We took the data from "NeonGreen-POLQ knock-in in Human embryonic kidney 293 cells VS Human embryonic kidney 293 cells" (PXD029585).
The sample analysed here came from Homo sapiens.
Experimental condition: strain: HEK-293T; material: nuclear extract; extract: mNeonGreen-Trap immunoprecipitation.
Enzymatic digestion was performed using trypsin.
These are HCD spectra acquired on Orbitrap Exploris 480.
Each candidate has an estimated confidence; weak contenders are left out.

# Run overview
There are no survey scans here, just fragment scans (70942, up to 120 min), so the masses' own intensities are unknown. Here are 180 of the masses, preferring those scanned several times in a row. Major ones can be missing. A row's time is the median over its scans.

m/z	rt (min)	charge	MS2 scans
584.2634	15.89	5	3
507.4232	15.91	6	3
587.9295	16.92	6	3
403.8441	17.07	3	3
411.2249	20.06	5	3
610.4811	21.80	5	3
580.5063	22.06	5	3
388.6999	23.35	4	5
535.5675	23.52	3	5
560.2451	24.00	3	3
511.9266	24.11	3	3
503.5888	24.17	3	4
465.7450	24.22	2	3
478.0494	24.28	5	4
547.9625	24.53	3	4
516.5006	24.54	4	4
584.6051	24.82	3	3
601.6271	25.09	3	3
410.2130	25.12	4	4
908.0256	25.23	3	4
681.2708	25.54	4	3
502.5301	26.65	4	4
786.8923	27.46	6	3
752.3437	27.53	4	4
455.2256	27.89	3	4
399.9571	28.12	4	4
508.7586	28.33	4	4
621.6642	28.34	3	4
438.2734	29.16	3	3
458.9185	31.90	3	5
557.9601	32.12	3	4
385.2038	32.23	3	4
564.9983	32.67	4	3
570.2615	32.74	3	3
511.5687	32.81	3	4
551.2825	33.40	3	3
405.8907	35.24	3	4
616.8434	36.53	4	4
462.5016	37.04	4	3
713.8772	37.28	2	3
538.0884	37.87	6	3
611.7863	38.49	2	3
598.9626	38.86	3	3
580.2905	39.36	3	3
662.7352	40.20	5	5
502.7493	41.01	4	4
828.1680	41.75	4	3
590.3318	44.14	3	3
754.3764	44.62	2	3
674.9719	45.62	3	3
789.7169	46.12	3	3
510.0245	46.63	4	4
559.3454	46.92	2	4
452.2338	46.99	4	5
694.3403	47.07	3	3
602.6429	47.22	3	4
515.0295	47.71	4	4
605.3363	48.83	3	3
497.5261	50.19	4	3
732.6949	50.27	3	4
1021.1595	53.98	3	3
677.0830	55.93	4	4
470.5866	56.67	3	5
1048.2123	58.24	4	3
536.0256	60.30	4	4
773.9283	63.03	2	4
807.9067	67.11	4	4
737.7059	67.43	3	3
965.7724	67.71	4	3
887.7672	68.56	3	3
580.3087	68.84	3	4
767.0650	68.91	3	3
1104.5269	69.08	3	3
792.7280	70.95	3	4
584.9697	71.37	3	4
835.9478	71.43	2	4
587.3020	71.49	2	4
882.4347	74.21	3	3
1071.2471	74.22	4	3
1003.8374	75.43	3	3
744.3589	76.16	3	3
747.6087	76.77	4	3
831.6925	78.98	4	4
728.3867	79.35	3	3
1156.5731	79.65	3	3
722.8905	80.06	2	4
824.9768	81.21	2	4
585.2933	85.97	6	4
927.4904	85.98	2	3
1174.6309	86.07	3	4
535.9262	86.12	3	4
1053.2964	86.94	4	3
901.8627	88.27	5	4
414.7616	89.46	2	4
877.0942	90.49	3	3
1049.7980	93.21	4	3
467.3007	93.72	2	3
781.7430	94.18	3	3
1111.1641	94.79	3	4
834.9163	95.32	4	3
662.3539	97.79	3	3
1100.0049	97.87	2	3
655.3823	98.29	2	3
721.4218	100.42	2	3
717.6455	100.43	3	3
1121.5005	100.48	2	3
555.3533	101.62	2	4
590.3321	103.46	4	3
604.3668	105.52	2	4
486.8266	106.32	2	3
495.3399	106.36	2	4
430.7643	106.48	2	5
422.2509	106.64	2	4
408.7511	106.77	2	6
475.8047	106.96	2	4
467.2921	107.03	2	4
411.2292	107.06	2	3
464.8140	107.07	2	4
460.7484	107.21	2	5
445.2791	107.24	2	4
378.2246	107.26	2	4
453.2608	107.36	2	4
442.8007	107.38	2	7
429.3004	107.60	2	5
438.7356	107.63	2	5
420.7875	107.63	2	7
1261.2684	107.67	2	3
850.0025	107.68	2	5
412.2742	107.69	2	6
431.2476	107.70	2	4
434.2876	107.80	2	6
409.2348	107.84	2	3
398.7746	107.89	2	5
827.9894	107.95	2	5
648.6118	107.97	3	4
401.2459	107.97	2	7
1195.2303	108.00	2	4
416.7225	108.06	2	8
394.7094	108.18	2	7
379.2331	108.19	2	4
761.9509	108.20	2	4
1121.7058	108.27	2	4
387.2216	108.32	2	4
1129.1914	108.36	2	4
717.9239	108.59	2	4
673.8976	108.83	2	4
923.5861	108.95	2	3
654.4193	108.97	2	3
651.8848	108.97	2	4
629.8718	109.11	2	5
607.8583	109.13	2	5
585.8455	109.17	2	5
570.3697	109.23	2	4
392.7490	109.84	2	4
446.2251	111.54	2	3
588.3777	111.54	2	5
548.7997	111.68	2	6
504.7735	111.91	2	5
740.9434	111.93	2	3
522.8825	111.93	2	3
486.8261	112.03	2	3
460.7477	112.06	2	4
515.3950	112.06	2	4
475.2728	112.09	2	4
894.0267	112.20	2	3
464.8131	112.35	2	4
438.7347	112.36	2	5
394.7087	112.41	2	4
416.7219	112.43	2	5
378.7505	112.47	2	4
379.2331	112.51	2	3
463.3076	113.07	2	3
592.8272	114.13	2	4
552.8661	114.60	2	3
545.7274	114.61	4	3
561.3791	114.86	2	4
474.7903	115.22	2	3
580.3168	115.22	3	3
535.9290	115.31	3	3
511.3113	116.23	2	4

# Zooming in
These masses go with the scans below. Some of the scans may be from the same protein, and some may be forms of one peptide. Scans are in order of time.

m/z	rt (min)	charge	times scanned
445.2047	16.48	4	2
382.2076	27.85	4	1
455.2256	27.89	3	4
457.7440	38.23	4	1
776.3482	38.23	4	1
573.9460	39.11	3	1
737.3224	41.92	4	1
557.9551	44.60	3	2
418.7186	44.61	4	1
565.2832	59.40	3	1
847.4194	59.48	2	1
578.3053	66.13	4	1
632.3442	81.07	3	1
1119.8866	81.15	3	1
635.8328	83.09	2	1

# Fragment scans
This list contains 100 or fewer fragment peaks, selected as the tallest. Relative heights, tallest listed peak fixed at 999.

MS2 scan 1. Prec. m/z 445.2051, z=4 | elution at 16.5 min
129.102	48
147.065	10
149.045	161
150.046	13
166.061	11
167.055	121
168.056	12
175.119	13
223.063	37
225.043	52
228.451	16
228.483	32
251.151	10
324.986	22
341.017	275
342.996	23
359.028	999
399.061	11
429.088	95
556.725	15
Peak labels: no assignments
Best hit: not identified

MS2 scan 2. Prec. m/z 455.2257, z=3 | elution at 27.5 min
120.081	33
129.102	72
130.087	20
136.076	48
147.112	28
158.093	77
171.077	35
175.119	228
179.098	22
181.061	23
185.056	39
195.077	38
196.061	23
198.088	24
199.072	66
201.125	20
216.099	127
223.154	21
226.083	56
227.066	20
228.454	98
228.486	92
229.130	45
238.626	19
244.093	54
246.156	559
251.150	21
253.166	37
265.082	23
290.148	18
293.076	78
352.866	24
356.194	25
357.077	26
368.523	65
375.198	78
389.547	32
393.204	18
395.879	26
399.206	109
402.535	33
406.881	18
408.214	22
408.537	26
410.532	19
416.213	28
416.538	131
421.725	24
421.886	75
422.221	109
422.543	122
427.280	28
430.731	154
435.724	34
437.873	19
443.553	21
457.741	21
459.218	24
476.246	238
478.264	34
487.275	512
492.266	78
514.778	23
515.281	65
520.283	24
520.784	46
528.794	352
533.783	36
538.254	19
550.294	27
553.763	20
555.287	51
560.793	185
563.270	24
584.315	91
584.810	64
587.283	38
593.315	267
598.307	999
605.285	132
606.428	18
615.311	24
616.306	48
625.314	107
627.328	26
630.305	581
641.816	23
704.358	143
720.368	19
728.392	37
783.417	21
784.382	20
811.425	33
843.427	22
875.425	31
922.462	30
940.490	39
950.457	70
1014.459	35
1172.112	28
Peak labels: {"y1 +R": 175.119, "y2 +A": 246.156, "y3 +E": 375.198, "y4 +T": 476.246, "y4++": 238.626, "y5 +E": 605.285, "y6 +V": 704.358, "y7++ +R": 430.731, "y8++ +L": 487.275, "y9++ +M[Oxidation]": 560.793, "y10++ +E": 625.314, "b2 +NE": 244.093, "y1-NH3": 158.093, "y2-NH3": 229.130, "y3-H2O++": 179.098, "y4-NH3": 459.218, "y5-H2O": 587.283, "y7-NH3": 843.427, "y7-H2O++": 421.725, "y7-NH3++": 422.221, "y8-H2O++": 478.264, "y9-CH4SO++": 528.794, "y10-CH4SO++": 593.315, "y10-H2O++": 616.306, "b2-H2O": 226.083, "b2-NH3": 227.066, "a2": 216.099}
Best hit: NEM[Oxidation]LRVETEAR - firm, 99%

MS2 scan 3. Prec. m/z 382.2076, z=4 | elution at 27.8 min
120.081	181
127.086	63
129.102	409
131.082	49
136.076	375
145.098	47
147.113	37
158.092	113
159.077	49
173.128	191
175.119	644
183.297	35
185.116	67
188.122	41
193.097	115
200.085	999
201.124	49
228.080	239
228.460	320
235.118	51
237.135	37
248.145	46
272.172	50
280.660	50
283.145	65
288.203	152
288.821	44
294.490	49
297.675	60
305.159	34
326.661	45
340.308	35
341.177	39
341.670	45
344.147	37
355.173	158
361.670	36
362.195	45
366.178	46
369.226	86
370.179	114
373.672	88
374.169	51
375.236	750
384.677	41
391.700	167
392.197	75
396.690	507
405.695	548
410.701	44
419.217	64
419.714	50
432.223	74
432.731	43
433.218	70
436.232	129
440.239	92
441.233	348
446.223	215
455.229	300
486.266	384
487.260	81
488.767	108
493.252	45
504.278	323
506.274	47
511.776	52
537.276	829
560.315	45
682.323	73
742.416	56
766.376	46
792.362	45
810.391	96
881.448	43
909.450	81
Peak labels: {"y1 +R": 175.119, "y2 +I": 288.203, "y3 +S": 375.236, "y3++": 188.122, "y4 +E": 504.278, "b2 +AS": 159.077, "b6++": 355.173, "b7 +T": 810.391, "b7++": 405.695, "b8 +V": 909.450, "b8++": 455.229, "b9++ +L": 511.776, "y1-NH3": 158.092, "y4-H2O": 486.266, "y4-NH3": 487.260, "b7-H2O": 792.362, "b7-H2O++": 396.690, "b8-H2O++": 446.223, "a2": 131.082, "TV-CO internal": 173.128, "TV internal": 201.124}
Best hit: ASEHRQTVLESIR - firm, 99%

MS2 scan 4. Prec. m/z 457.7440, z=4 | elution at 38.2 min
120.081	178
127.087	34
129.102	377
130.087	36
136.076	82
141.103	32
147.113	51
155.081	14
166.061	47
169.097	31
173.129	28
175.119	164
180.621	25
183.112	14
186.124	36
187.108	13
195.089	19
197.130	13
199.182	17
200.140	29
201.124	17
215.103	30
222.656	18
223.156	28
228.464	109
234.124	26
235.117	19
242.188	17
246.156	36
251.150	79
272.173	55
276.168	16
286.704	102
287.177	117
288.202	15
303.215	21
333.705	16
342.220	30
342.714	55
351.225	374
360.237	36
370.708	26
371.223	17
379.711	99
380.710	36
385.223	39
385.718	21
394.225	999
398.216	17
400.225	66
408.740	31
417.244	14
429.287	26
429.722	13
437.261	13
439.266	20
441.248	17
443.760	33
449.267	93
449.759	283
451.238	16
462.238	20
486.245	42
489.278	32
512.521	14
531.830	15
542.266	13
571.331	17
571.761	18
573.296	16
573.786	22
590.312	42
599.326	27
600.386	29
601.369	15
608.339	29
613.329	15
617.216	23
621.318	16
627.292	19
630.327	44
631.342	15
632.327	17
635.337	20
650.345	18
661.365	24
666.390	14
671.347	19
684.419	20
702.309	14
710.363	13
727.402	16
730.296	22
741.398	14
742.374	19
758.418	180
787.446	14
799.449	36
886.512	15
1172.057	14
Peak labels: {"y1 +R": 175.119, "y2 +K": 303.215, "y3 +G": 360.237, "y3++": 180.621, "y4 +E": 489.278, "y6 +AT": 661.365, "y7 +P": 758.418, "y7++": 379.711, "y8 +K": 886.512, "y8++": 443.760, "b2 +LH": 251.150, "b3 +F": 398.216, "b5 +DN": 627.292, "b6 +C": 730.296, "y5-NH3": 573.296, "y7-NH3": 741.398, "y7-H2O++": 370.708, "a2": 223.156, "a6": 702.309, "Imm-F": 120.081}
Best hit: LHFDNCVLKPATEGKR - firm, 99%

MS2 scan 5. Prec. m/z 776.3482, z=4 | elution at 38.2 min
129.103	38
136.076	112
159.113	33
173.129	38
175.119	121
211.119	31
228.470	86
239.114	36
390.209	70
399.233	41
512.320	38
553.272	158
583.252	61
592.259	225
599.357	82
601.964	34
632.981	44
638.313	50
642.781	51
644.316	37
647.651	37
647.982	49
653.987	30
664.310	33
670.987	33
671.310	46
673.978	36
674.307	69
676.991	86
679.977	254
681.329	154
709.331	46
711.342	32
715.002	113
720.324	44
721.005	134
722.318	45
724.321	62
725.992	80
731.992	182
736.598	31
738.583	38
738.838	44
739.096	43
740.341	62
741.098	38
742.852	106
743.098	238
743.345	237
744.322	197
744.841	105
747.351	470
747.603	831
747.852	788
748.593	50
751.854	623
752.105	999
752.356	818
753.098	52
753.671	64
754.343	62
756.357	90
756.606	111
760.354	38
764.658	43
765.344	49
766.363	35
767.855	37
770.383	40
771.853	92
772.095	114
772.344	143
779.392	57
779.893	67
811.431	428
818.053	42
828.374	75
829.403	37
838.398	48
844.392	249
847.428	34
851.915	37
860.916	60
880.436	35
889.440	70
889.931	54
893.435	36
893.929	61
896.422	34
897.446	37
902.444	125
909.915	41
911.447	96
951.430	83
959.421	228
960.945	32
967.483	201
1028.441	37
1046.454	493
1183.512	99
Peak labels: {"y1 +R": 175.119, "y3 +SQ": 390.209, "y4 +Y": 553.272, "y5 +Q": 681.329, "y6 +Y": 844.392, "y7 +D": 959.421, "y8 +S": 1046.454, "y9 +H": 1183.512, "y9++": 592.259, "y10++ +T": 642.781, "y16+++": 679.977, "y18+++ +SS[Phospho]": 764.658, "b3 +RLE": 399.233, "b4 +I": 512.320, "b5 +S": 599.357, "b7 +PD": 811.431, "b12++": 724.321, "b14++ +AH": 828.374, "b15++ +Y": 909.915, "b19+++": 753.671, "y5-NH3": 664.310, "y8-H2O": 1028.441, "y9-H2O++": 583.252, "b9-H3PO4": 967.483, "b14-H3PO4++": 779.392, "b15-H3PO4++": 860.916, "b16-H3PO4++": 911.447, "b16-H2O++": 951.430, "p-H3PO4++++": 751.854, "p-H2O++++": 771.853, "p-NH3++++": 772.095, "Imm-Y": 136.076, "p-H3PO4++++ iso1": 752.105, "p-H3PO4++++ iso2": 752.356, "p-NH3++++ iso1": 772.344, "b14-H3PO4++ iso1": 779.893}
Best hit: RLEISPDSS[Phospho]PERAHYTHSDYQYSQR - fair, 70% or RLEISPDS[Phospho]SPERAHYTHSDYQYSQR - speculative, 20%
Same sequence; the site is what is uncertain.

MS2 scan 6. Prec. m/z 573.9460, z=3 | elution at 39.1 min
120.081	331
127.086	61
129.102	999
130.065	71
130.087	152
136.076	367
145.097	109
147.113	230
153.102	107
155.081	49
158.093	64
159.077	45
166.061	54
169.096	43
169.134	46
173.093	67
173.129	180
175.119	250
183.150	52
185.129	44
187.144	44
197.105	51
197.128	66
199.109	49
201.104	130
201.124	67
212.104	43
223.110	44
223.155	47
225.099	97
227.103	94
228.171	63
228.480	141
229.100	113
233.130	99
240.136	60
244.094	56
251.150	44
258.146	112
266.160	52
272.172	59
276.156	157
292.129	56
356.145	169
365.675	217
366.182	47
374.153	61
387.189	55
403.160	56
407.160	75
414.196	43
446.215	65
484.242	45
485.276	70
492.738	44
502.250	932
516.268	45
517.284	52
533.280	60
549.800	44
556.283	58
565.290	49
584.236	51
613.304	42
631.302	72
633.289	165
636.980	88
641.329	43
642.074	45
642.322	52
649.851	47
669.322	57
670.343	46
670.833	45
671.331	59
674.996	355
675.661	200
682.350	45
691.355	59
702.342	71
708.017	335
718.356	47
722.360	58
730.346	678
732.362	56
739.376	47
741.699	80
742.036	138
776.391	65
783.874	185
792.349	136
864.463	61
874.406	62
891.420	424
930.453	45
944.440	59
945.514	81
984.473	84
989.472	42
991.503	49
Peak labels: {"y1 +K": 147.113, "y2 +E": 276.156, "y4 +PE": 502.250, "y5 +M": 633.289, "y6 +P": 730.346, "y6++": 365.675, "y8 +DV": 944.440, "b2 +VK": 228.171, "b4 +EQ": 485.276, "b6 +YQ": 776.391, "b7 +D": 891.420, "b7++": 446.215, "y1-H2O": 129.102, "y1-NH3": 130.087, "y2-H2O": 258.146, "y2-NH3++": 130.065, "y3-H2O": 387.189, "y4-H2O": 484.242, "b5-NH3": 631.302, "PEE internal": 356.145, "PMPEE internal": 584.236, "Imm-Y": 136.076}
Best hit: VKEQYQDVPMPEEK - firm, 99%

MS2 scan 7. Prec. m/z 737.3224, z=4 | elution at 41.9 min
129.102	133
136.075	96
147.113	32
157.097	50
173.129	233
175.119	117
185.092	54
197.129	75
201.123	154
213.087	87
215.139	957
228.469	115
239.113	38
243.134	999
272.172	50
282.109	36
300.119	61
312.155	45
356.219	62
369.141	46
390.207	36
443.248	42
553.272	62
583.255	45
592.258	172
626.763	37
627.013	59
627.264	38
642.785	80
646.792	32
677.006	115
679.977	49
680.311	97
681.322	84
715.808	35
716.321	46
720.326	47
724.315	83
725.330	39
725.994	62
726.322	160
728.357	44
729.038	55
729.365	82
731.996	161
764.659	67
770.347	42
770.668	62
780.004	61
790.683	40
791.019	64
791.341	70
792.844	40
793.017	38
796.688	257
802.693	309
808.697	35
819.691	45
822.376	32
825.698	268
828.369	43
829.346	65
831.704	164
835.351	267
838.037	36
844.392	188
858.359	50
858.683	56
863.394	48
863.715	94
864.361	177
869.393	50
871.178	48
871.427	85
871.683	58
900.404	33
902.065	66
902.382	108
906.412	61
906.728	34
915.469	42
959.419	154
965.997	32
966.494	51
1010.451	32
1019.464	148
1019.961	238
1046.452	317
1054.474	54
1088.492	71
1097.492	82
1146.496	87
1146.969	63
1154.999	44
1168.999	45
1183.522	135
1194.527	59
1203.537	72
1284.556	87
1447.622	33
Peak labels: {"y1 +R": 175.119, "y3 +SQ": 390.207, "y4 +Y": 553.272, "y5 +Q": 681.322, "y6 +Y": 844.392, "y7 +D": 959.419, "y8 +S": 1046.452, "y9 +H": 1183.522, "y9++": 592.258, "y10 +T": 1284.556, "y10++": 642.785, "y11 +Y": 1447.622, "y11++": 724.315, "y12++ +H": 792.844, "y13++ +A": 828.369, "y14++ +R": 906.412, "y16++ +PE": 1019.464, "y16+++": 679.977, "y18++ +SS[Phospho]": 1146.496, "y18+++": 764.659, "y20+++ +PD": 835.351, "y21+++ +S": 864.361, "y22+++ +I": 902.065, "b2 +LE": 243.134, "b3 +I": 356.219, "b4 +S": 443.248, "y9-H2O++": 583.255, "y11-NH3++": 715.808, "y16-H2O++": 1010.451, "y18-H3PO4++": 1097.492, "y19-H3PO4++": 1154.999, "y20-H3PO4++": 1203.537, "a2": 215.139, "SP-CO internal": 157.097, "IS-CO internal": 173.129, "SP internal": 185.092, "IS internal": 201.123, "PD internal": 213.087, "TH internal": 239.113, "SPD-H2O internal": 282.109, "SPD internal": 300.119, "Imm-Y": 136.075, "y16+++ iso1": 680.311, "y16++ iso1": 1019.961}
Best hit: LEISPDSS[Phospho]PERAHYTHSDYQYSQR - fair, 80% or LEISPDS[Phospho]SPERAHYTHSDYQYSQR - speculative, 15%
Same sequence; the site is what is uncertain.

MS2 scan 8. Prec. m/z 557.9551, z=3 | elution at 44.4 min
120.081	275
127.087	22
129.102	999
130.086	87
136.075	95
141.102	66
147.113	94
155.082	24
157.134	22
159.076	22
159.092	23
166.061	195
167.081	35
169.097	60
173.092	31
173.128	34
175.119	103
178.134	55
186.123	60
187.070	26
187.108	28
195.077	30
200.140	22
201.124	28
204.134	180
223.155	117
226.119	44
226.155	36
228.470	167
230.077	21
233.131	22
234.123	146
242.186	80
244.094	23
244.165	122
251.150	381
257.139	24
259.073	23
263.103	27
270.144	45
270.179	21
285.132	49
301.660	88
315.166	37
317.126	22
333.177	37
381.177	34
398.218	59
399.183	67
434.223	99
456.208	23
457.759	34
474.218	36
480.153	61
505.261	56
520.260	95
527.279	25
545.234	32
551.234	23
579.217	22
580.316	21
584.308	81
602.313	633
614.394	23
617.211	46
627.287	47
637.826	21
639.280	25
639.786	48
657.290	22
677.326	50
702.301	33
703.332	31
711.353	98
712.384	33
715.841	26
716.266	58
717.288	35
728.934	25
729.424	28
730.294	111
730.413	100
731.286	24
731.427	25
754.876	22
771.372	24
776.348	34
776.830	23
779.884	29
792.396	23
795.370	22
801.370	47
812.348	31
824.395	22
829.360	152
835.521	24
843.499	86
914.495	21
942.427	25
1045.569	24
Relative to scan 4, the neutral mass is about 156.10 Da lighter. The peaks in common include that scan's b2, b3, b5 and b6. Moved by the same mass: scan 4's y2 to 147.113 (y1 here), y3 to 204.134 (y2 here), y4 to 333.177 (y3 here), y6 to 505.261 (y5 here), y7 to 602.313 (y6 here).
Peak labels: {"y1 +K": 147.113, "y2 +G": 204.134, "y3 +E": 333.177, "y4 +T": 434.223, "y5 +A": 505.261, "y6 +P": 602.313, "y6++": 301.660, "y7 +K": 730.413, "y8 +L": 843.499, "y10 +CV": 1045.569, "y11++ +N": 580.316, "y12++ +D": 637.826, "y13++ +F": 711.353, "y14++ +H": 779.884, "y14+++": 520.260, "b2 +LH": 251.150, "b3 +F": 398.218, "b5 +DN": 627.287, "b6 +C": 730.294, "b7 +V": 829.360, "b10++ +LKP": 584.308, "y1-H2O": 129.102, "y1-NH3": 130.086, "y2-H2O": 186.123, "y2-NH3": 187.108, "y3-H2O": 315.166, "y14-NH3++": 771.372, "b7-NH3": 812.348, "a2": 223.155, "a6": 702.301, "a7": 801.370, "PA-CO internal": 141.102, "AT-H2O internal": 155.082, "EG-CO internal": 159.076, "PA internal": 169.097, "AT internal": 173.092, "EG internal": 187.070, "KP internal": 226.155, "DN internal": 230.077, "LK internal": 242.186, "HF-CO internal": 257.139, "FD internal": 263.103, "PAT internal": 270.144, "HF internal": 285.132, "NCV internal": 317.126, "PATEG internal": 456.208, "FDNC internal": 480.153, "Imm-F": 120.081}
Best hit: LHFDNCVLKPATEGK - firm, 99%

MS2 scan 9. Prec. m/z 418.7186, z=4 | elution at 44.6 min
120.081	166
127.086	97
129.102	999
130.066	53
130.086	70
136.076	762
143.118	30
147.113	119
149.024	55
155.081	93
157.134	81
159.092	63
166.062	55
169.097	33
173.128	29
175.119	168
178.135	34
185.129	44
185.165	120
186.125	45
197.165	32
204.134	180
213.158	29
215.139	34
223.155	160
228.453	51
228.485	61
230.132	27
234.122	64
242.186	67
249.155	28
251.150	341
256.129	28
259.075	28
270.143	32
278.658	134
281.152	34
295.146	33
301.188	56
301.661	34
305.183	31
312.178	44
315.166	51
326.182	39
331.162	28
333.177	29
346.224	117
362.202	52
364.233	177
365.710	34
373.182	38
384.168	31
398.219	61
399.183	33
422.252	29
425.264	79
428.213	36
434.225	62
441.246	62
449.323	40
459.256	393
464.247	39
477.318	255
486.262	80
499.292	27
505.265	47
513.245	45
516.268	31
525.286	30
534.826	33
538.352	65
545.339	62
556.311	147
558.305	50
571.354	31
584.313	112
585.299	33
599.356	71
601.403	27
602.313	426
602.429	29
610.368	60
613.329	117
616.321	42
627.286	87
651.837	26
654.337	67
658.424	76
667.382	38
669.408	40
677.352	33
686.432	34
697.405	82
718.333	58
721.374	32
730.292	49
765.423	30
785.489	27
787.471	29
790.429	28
The same neutral mass as scan 8, in a different charge state and at about the same time. The peaks in common include scan 8's b6, y1, y2, y3, y4, y5, y6 and y6++.
Peak labels: {"y1 +K": 147.113, "y2 +G": 204.134, "y3 +E": 333.177, "y4 +T": 434.225, "y5 +A": 505.265, "y6 +P": 602.313, "y6++": 301.661, "y7++ +K": 365.710, "y8++ +L": 422.252, "b2 +LH": 251.150, "b3 +F": 398.219, "b4 +D": 513.245, "b5 +N": 627.286, "b6 +C": 730.292, "y1-H2O": 129.102, "y1-NH3": 130.086, "y2-H2O": 186.125, "y3-H2O": 315.166, "a2": 223.155, "PAT internal": 270.143, "Imm-F": 120.081}
Best hit: LHFDNCVLKPATEGK - firm, 99%

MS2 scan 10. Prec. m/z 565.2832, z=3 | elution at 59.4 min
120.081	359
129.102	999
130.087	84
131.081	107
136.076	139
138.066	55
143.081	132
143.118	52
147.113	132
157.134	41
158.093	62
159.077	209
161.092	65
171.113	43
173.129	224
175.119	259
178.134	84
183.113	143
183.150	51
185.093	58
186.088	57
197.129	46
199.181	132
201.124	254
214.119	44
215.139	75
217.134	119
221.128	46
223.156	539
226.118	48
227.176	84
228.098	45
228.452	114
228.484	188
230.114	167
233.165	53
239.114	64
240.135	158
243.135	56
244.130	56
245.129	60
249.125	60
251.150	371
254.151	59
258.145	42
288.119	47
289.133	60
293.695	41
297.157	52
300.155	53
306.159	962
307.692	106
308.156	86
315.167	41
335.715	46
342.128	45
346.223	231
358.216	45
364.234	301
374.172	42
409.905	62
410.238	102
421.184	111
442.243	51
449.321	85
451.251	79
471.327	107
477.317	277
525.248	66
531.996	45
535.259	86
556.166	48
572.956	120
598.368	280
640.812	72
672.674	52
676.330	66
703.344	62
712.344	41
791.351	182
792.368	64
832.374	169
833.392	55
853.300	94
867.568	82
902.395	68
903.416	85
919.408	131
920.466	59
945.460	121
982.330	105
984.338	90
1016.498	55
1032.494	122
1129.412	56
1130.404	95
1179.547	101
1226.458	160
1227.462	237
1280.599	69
Peak labels: {"y1 +K": 147.113, "y4 +CFQ": 525.248, "y6 +HE": 791.351, "y7 +Q": 919.408, "y8 +I": 1032.494, "y9 +F": 1179.547, "y10 +T": 1280.599, "y10++": 640.812, "y11++ +A": 676.330, "b2 +IS": 201.124, "y1-H2O": 129.102, "y1-NH3": 130.087, "y2-NH3": 258.145, "y7-NH3": 902.395, "y12-NH3++": 703.344, "b2-H2O": 183.113, "b3-H2O": 254.151, "a2": 173.129, "Imm-F": 120.081}
Best hit: ISAAATFIQHECFQK - firm, 99%

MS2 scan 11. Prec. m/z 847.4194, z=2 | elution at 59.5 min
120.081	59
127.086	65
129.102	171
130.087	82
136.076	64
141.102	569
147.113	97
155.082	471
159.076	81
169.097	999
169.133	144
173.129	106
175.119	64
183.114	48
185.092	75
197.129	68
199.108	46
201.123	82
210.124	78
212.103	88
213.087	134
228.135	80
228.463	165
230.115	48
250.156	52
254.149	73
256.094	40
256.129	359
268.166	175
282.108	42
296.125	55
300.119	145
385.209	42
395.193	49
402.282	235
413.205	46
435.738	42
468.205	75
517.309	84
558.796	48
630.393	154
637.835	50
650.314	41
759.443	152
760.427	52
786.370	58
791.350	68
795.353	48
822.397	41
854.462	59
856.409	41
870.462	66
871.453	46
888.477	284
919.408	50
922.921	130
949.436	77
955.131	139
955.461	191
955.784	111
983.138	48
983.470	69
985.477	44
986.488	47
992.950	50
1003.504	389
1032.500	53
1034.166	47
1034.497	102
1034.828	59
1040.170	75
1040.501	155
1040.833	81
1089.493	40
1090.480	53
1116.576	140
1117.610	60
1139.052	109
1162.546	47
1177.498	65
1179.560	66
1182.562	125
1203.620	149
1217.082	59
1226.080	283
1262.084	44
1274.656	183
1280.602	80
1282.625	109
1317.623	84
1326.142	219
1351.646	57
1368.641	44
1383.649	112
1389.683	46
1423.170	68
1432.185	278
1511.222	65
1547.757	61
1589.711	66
The same neutral mass as scan 10, at another charge and at about the same time. Recurring here: that scan's b2, y1, y6, y7, y8, y9 and y10.
Peak labels: {"y1 +K": 147.113, "y6": 791.350, "y7 +Q": 919.408, "y8 +I": 1032.500, "y9 +F": 1179.560, "y10 +T": 1280.602, "y11 +A": 1351.646, "b2 +IS": 201.123, "y1-H2O": 129.102, "y1-NH3": 130.087, "y9-NH3": 1162.546, "b2-H2O": 183.114, "b3-H2O": 254.149, "a2": 173.129, "Imm-F": 120.081}
Best hit: ISAAATFIQHECFQK - good, 90%
Probably co-isolated: APVPGTPDSLSSGSSRDVQGTDASLDEELDRVK, charge 4, m/z 847.17; its peaks: b2 169.097, b3 268.166, y3 402.282, y4 517.309, y5 630.393, b9 822.397, y7 888.477, y8 1003.504, y10 1203.620, y11 1274.656, y12 1389.683, y14 1547.757

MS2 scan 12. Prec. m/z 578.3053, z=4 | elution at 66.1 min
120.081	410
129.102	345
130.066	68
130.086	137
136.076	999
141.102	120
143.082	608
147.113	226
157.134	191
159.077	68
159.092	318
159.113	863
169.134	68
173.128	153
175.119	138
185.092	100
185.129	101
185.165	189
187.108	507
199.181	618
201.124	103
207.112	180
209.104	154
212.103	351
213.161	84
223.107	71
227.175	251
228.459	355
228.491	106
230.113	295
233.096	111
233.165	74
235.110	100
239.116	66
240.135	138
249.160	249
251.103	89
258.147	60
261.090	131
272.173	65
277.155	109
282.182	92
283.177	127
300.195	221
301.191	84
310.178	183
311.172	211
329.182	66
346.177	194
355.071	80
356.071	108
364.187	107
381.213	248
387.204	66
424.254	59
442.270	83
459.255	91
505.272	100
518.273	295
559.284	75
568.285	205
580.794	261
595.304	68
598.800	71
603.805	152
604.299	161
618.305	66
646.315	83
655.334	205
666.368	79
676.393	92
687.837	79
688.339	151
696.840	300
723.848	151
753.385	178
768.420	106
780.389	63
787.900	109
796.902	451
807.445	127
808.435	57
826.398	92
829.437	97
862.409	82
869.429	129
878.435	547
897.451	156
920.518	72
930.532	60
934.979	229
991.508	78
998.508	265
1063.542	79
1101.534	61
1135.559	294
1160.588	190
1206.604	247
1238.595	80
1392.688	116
Peak labels: {"y1 +K": 147.113, "y2 +Y": 310.178, "y3 +A": 381.213, "y4 +H": 518.273, "y5 +H": 655.334, "y6 +L": 768.420, "y7 +E": 897.451, "y8 +T": 998.508, "y9 +H": 1135.559, "y9++": 568.285, "y10 +A": 1206.604, "y10++": 603.805, "y11 +W": 1392.688, "y11++": 696.840, "y12++ +L": 753.385, "y13++ +S": 796.902, "y14++ +Y": 878.435, "y15++ +L": 934.979, "y16++ +L": 991.508, "b2 +AA": 143.082, "b3 +S": 230.113, "b4 +V": 329.182, "b5 +L": 442.270, "y1-H2O": 129.102, "y1-NH3": 130.086, "y3-NH3": 364.187, "y9-H2O++": 559.284, "y11-H2O++": 687.837, "y11-NH3++": 688.339, "y13-H2O++": 787.900, "y14-H2O++": 869.429, "b3-H2O": 212.103, "b4-H2O": 311.172, "b5-H2O": 424.254, "AS internal": 159.077, "SV-CO internal": 159.113, "SL-CO internal": 173.128, "VL-CO internal": 185.165, "SV internal": 187.108, "LL-CO internal": 199.181, "SL internal": 201.124, "AY-CO internal": 207.112, "AH internal": 209.104, "VL internal": 213.161, "YS-CO internal": 223.107, "LL internal": 227.175, "AY internal": 235.110, "HT internal": 239.116, "ASV-H2O internal": 240.135, "LY-CO internal": 249.160, "YS internal": 251.103, "ASV internal": 258.147, "LY internal": 277.155, "SVL-H2O internal": 282.182, "SVL internal": 300.195, "SLW internal": 387.204, "Imm-Y": 136.076, "Imm-W": 159.092}
Best hit: AASVLLYSLWAHTELHHAYK - firm, 99%

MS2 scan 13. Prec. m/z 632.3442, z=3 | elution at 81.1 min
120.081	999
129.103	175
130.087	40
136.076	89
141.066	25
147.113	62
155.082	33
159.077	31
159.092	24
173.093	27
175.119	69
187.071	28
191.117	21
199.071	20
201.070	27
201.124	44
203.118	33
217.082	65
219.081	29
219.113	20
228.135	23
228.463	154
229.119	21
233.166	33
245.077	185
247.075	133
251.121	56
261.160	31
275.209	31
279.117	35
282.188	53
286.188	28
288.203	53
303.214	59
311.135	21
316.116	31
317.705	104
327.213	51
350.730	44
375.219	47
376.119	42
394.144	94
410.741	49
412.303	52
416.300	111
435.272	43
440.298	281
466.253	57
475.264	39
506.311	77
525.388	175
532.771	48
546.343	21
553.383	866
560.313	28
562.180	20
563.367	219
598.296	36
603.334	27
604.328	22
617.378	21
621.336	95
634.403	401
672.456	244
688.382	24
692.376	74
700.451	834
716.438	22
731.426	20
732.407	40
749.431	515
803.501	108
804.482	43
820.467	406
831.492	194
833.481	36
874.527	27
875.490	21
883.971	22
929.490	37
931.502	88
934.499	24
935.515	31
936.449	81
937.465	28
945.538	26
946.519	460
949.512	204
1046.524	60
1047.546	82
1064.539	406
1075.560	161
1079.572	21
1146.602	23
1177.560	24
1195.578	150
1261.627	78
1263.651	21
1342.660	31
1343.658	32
Peak labels: {"y1 +K": 147.113, "y2 +R": 303.214, "y3 +L": 416.300, "y4 +F": 563.367, "y4++": 282.188, "y5 +A": 634.403, "y5++": 317.705, "y6 +D": 749.431, "y6++": 375.219, "y7 +A": 820.467, "y7++": 410.741, "y8 +E": 949.512, "y8++": 475.264, "y9 +D": 1064.539, "y9++": 532.771, "y10 +M": 1195.578, "y10++": 598.296, "y11 +F": 1342.660, "b3 +RGL": 327.213, "b4 +L": 440.298, "b5 +L": 553.383, "b6 +F": 700.451, "b6++": 350.730, "b7 +M": 831.492, "b8 +D": 946.519, "b9 +E": 1075.560, "b10 +A": 1146.602, "b11 +D": 1261.627, "y1-H2O": 129.103, "y1-NH3": 130.087, "y2-NH3": 286.188, "y4-NH3": 546.343, "y5-NH3": 617.378, "y6-H2O": 731.426, "y6-NH3": 732.407, "y8-H2O": 931.502, "y8-H2O++": 466.253, "y9-H2O": 1046.524, "y10-H2O": 1177.560, "b8-NH3": 929.490, "a4": 412.303, "a5": 525.388, "a6": 672.456, "a7": 803.501, "AD-CO internal": 159.077, "AD internal": 187.071, "AF-CO internal": 191.117, "DE-CO internal": 217.082, "MD-CO internal": 219.081, "AF internal": 219.113, "LF-CO internal": 233.166, "DE internal": 245.077, "MD internal": 247.075, "FM-CO internal": 251.121, "LF internal": 261.160, "FM internal": 279.117, "DEA internal": 316.116, "MDE internal": 376.119, "FMD internal": 394.144, "Imm-F": 120.081, "y11 iso1": 1343.658}
Best hit: RGLLLFMDEADAFLRK - firm, 99%

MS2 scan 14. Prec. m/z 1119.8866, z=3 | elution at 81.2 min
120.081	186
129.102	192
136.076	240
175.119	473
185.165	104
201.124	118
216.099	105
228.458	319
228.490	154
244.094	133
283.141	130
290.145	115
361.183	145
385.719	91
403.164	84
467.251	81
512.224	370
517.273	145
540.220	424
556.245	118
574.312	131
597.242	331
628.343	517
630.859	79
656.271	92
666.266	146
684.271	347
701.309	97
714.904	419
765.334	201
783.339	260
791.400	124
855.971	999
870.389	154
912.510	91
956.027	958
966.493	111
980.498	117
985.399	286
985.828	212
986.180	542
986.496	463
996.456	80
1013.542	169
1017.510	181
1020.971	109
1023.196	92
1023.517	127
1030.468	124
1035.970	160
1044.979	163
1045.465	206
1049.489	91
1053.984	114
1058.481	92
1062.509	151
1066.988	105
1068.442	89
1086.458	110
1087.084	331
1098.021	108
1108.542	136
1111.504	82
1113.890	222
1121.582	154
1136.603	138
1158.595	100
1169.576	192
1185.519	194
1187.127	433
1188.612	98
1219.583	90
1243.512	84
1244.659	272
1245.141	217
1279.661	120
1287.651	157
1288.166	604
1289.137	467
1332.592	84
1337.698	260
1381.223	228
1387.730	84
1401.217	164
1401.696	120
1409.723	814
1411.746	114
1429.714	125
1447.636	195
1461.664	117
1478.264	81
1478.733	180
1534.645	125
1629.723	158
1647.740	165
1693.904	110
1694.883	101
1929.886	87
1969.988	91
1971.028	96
Peak labels: {"y1 +R": 175.119, "y5": 517.273, "y7++ +PR": 385.719, "y8++ +Y": 467.251, "y10++ +LT": 574.312, "y11++ +L": 630.859, "y13++ +PA": 714.904, "y16++ +PAN": 855.971, "y17++ +I": 912.510, "y18++ +S": 956.027, "y19++ +D": 1013.542, "y20++ +F": 1087.084, "y21++ +V": 1136.603, "y22++ +T": 1187.127, "y23++ +D": 1244.659, "y24++ +S": 1288.166, "y25++ +V": 1337.698, "y26++ +S": 1381.223, "y27++ +G": 1409.723, "y28++ +H": 1478.264, "b3 +[Gln->pyro-Glu]-QYQ": 403.164, "b4 +H": 540.220, "b5 +G": 597.242, "b6 +S": 684.271, "b7 +V": 783.339, "b8 +S": 870.389, "b9 +D": 985.399, "b10 +T": 1086.458, "b11 +V": 1185.519, "b12 +F": 1332.592, "b13 +D": 1447.636, "b14 +S": 1534.645, "b15 +I": 1647.740, "b18 +PAN": 1929.886, "b20++ +PA": 1049.489, "y9-NH3": 1017.510, "y13-NH3": 1411.746, "y16-NH3": 1693.904, "y24-NH3++": 1279.661, "y27-NH3++": 1401.217, "b6-H2O": 666.266, "b7-H2O": 765.334, "b10-H2O": 1068.442, "b15-H2O": 1629.723, "a4": 512.224, "p-H2O+++": 1113.890, "TV internal": 201.124, "PAN internal": 283.141, "Imm-F": 120.081, "Imm-Y": 136.076}
Best hit: [Gln->pyro-Glu]-QYQHGSVSDTVFDSIPANPALLTYPRPGTSR - firm, 99%

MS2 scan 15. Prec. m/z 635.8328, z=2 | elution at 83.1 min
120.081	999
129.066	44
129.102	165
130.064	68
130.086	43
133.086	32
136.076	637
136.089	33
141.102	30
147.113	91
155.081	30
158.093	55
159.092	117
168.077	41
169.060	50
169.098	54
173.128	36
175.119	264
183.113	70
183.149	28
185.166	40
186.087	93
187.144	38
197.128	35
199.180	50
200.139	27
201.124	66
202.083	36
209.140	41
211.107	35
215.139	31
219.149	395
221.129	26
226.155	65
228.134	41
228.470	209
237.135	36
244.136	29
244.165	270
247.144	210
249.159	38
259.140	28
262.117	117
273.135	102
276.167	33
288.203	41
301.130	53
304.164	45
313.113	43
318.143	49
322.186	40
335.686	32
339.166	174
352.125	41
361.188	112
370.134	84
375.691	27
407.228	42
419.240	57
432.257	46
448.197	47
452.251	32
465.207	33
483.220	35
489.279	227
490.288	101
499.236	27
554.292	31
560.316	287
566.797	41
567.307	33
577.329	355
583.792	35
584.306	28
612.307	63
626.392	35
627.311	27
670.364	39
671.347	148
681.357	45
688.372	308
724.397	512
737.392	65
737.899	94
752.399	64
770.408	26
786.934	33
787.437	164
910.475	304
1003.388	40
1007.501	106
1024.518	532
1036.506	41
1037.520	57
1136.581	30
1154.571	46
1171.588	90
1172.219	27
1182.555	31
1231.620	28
Peak labels: {"y1 +R": 175.119, "y2 +T": 276.167, "y5 +STL": 577.329, "y6 +F": 724.397, "y7 +W": 910.475, "y8 +N": 1024.518, "y9 +F": 1171.588, "b2 +VF": 247.144, "b3 +N": 361.188, "y1-NH3": 158.093, "y2-NH3": 259.140, "y8-NH3": 1007.501, "y9-NH3": 1154.571, "a2": 219.149, "TL-CO internal": 187.144, "TL-H2O internal": 197.128, "TL internal": 215.139, "FN internal": 262.117, "NW-CO internal": 273.135, "NW internal": 301.130, "FNW internal": 448.197, "Imm-F": 120.081, "Imm-W": 159.092}
Best hit: VFNWFSTLTR - firm, 99%

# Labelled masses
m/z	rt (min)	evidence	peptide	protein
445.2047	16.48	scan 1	unknown	-
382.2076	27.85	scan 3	ASEHRQTVLESIR	ATAD3B
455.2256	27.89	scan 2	NEM[Oxidation]LRVETEAR	ATAD3B
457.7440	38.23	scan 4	LHFDNCVLKPATEGKR	ATAD3B
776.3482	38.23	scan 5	RLEISPDSS[Phospho]PERAHYTHSDYQYSQR (site uncertain)	PKP2
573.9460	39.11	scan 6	VKEQYQDVPMPEEK	PKP2
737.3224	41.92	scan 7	LEISPDSS[Phospho]PERAHYTHSDYQYSQR (site uncertain)	PKP2
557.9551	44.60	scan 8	LHFDNCVLKPATEGK	ATAD3B
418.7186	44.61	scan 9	LHFDNCVLKPATEGK	ATAD3B
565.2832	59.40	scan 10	ISAAATFIQHECFQK	PKP2
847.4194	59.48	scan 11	ISAAATFIQHECFQK	PKP2
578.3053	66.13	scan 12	AASVLLYSLWAHTELHHAYK	PKP2
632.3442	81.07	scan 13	RGLLLFMDEADAFLRK	ATAD3B
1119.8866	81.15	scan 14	[Gln->pyro-Glu]-QYQHGSVSDTVFDSIPANPALLTYPRPGTSR	PKP2
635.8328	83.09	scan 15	VFNWFSTLTR	ZNF430

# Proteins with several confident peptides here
- Scans 2, 3, 4, 8, 9 and 13: 5 peptides of ATPase family AAA domain-containing protein 3B (ATAD3B, Q5T9A4). These scans cover residues 184-194, 215-227, 404-419 and 487-502 of its 648 residues.
- Scans 5, 6, 7, 10, 11, 12 and 14: 6 peptides of Plakophilin-2 (PKP2, Q99959). These scans cover residues 147-171, 220-250, 370-384, 655-668 and 839-858 of its 881 residues.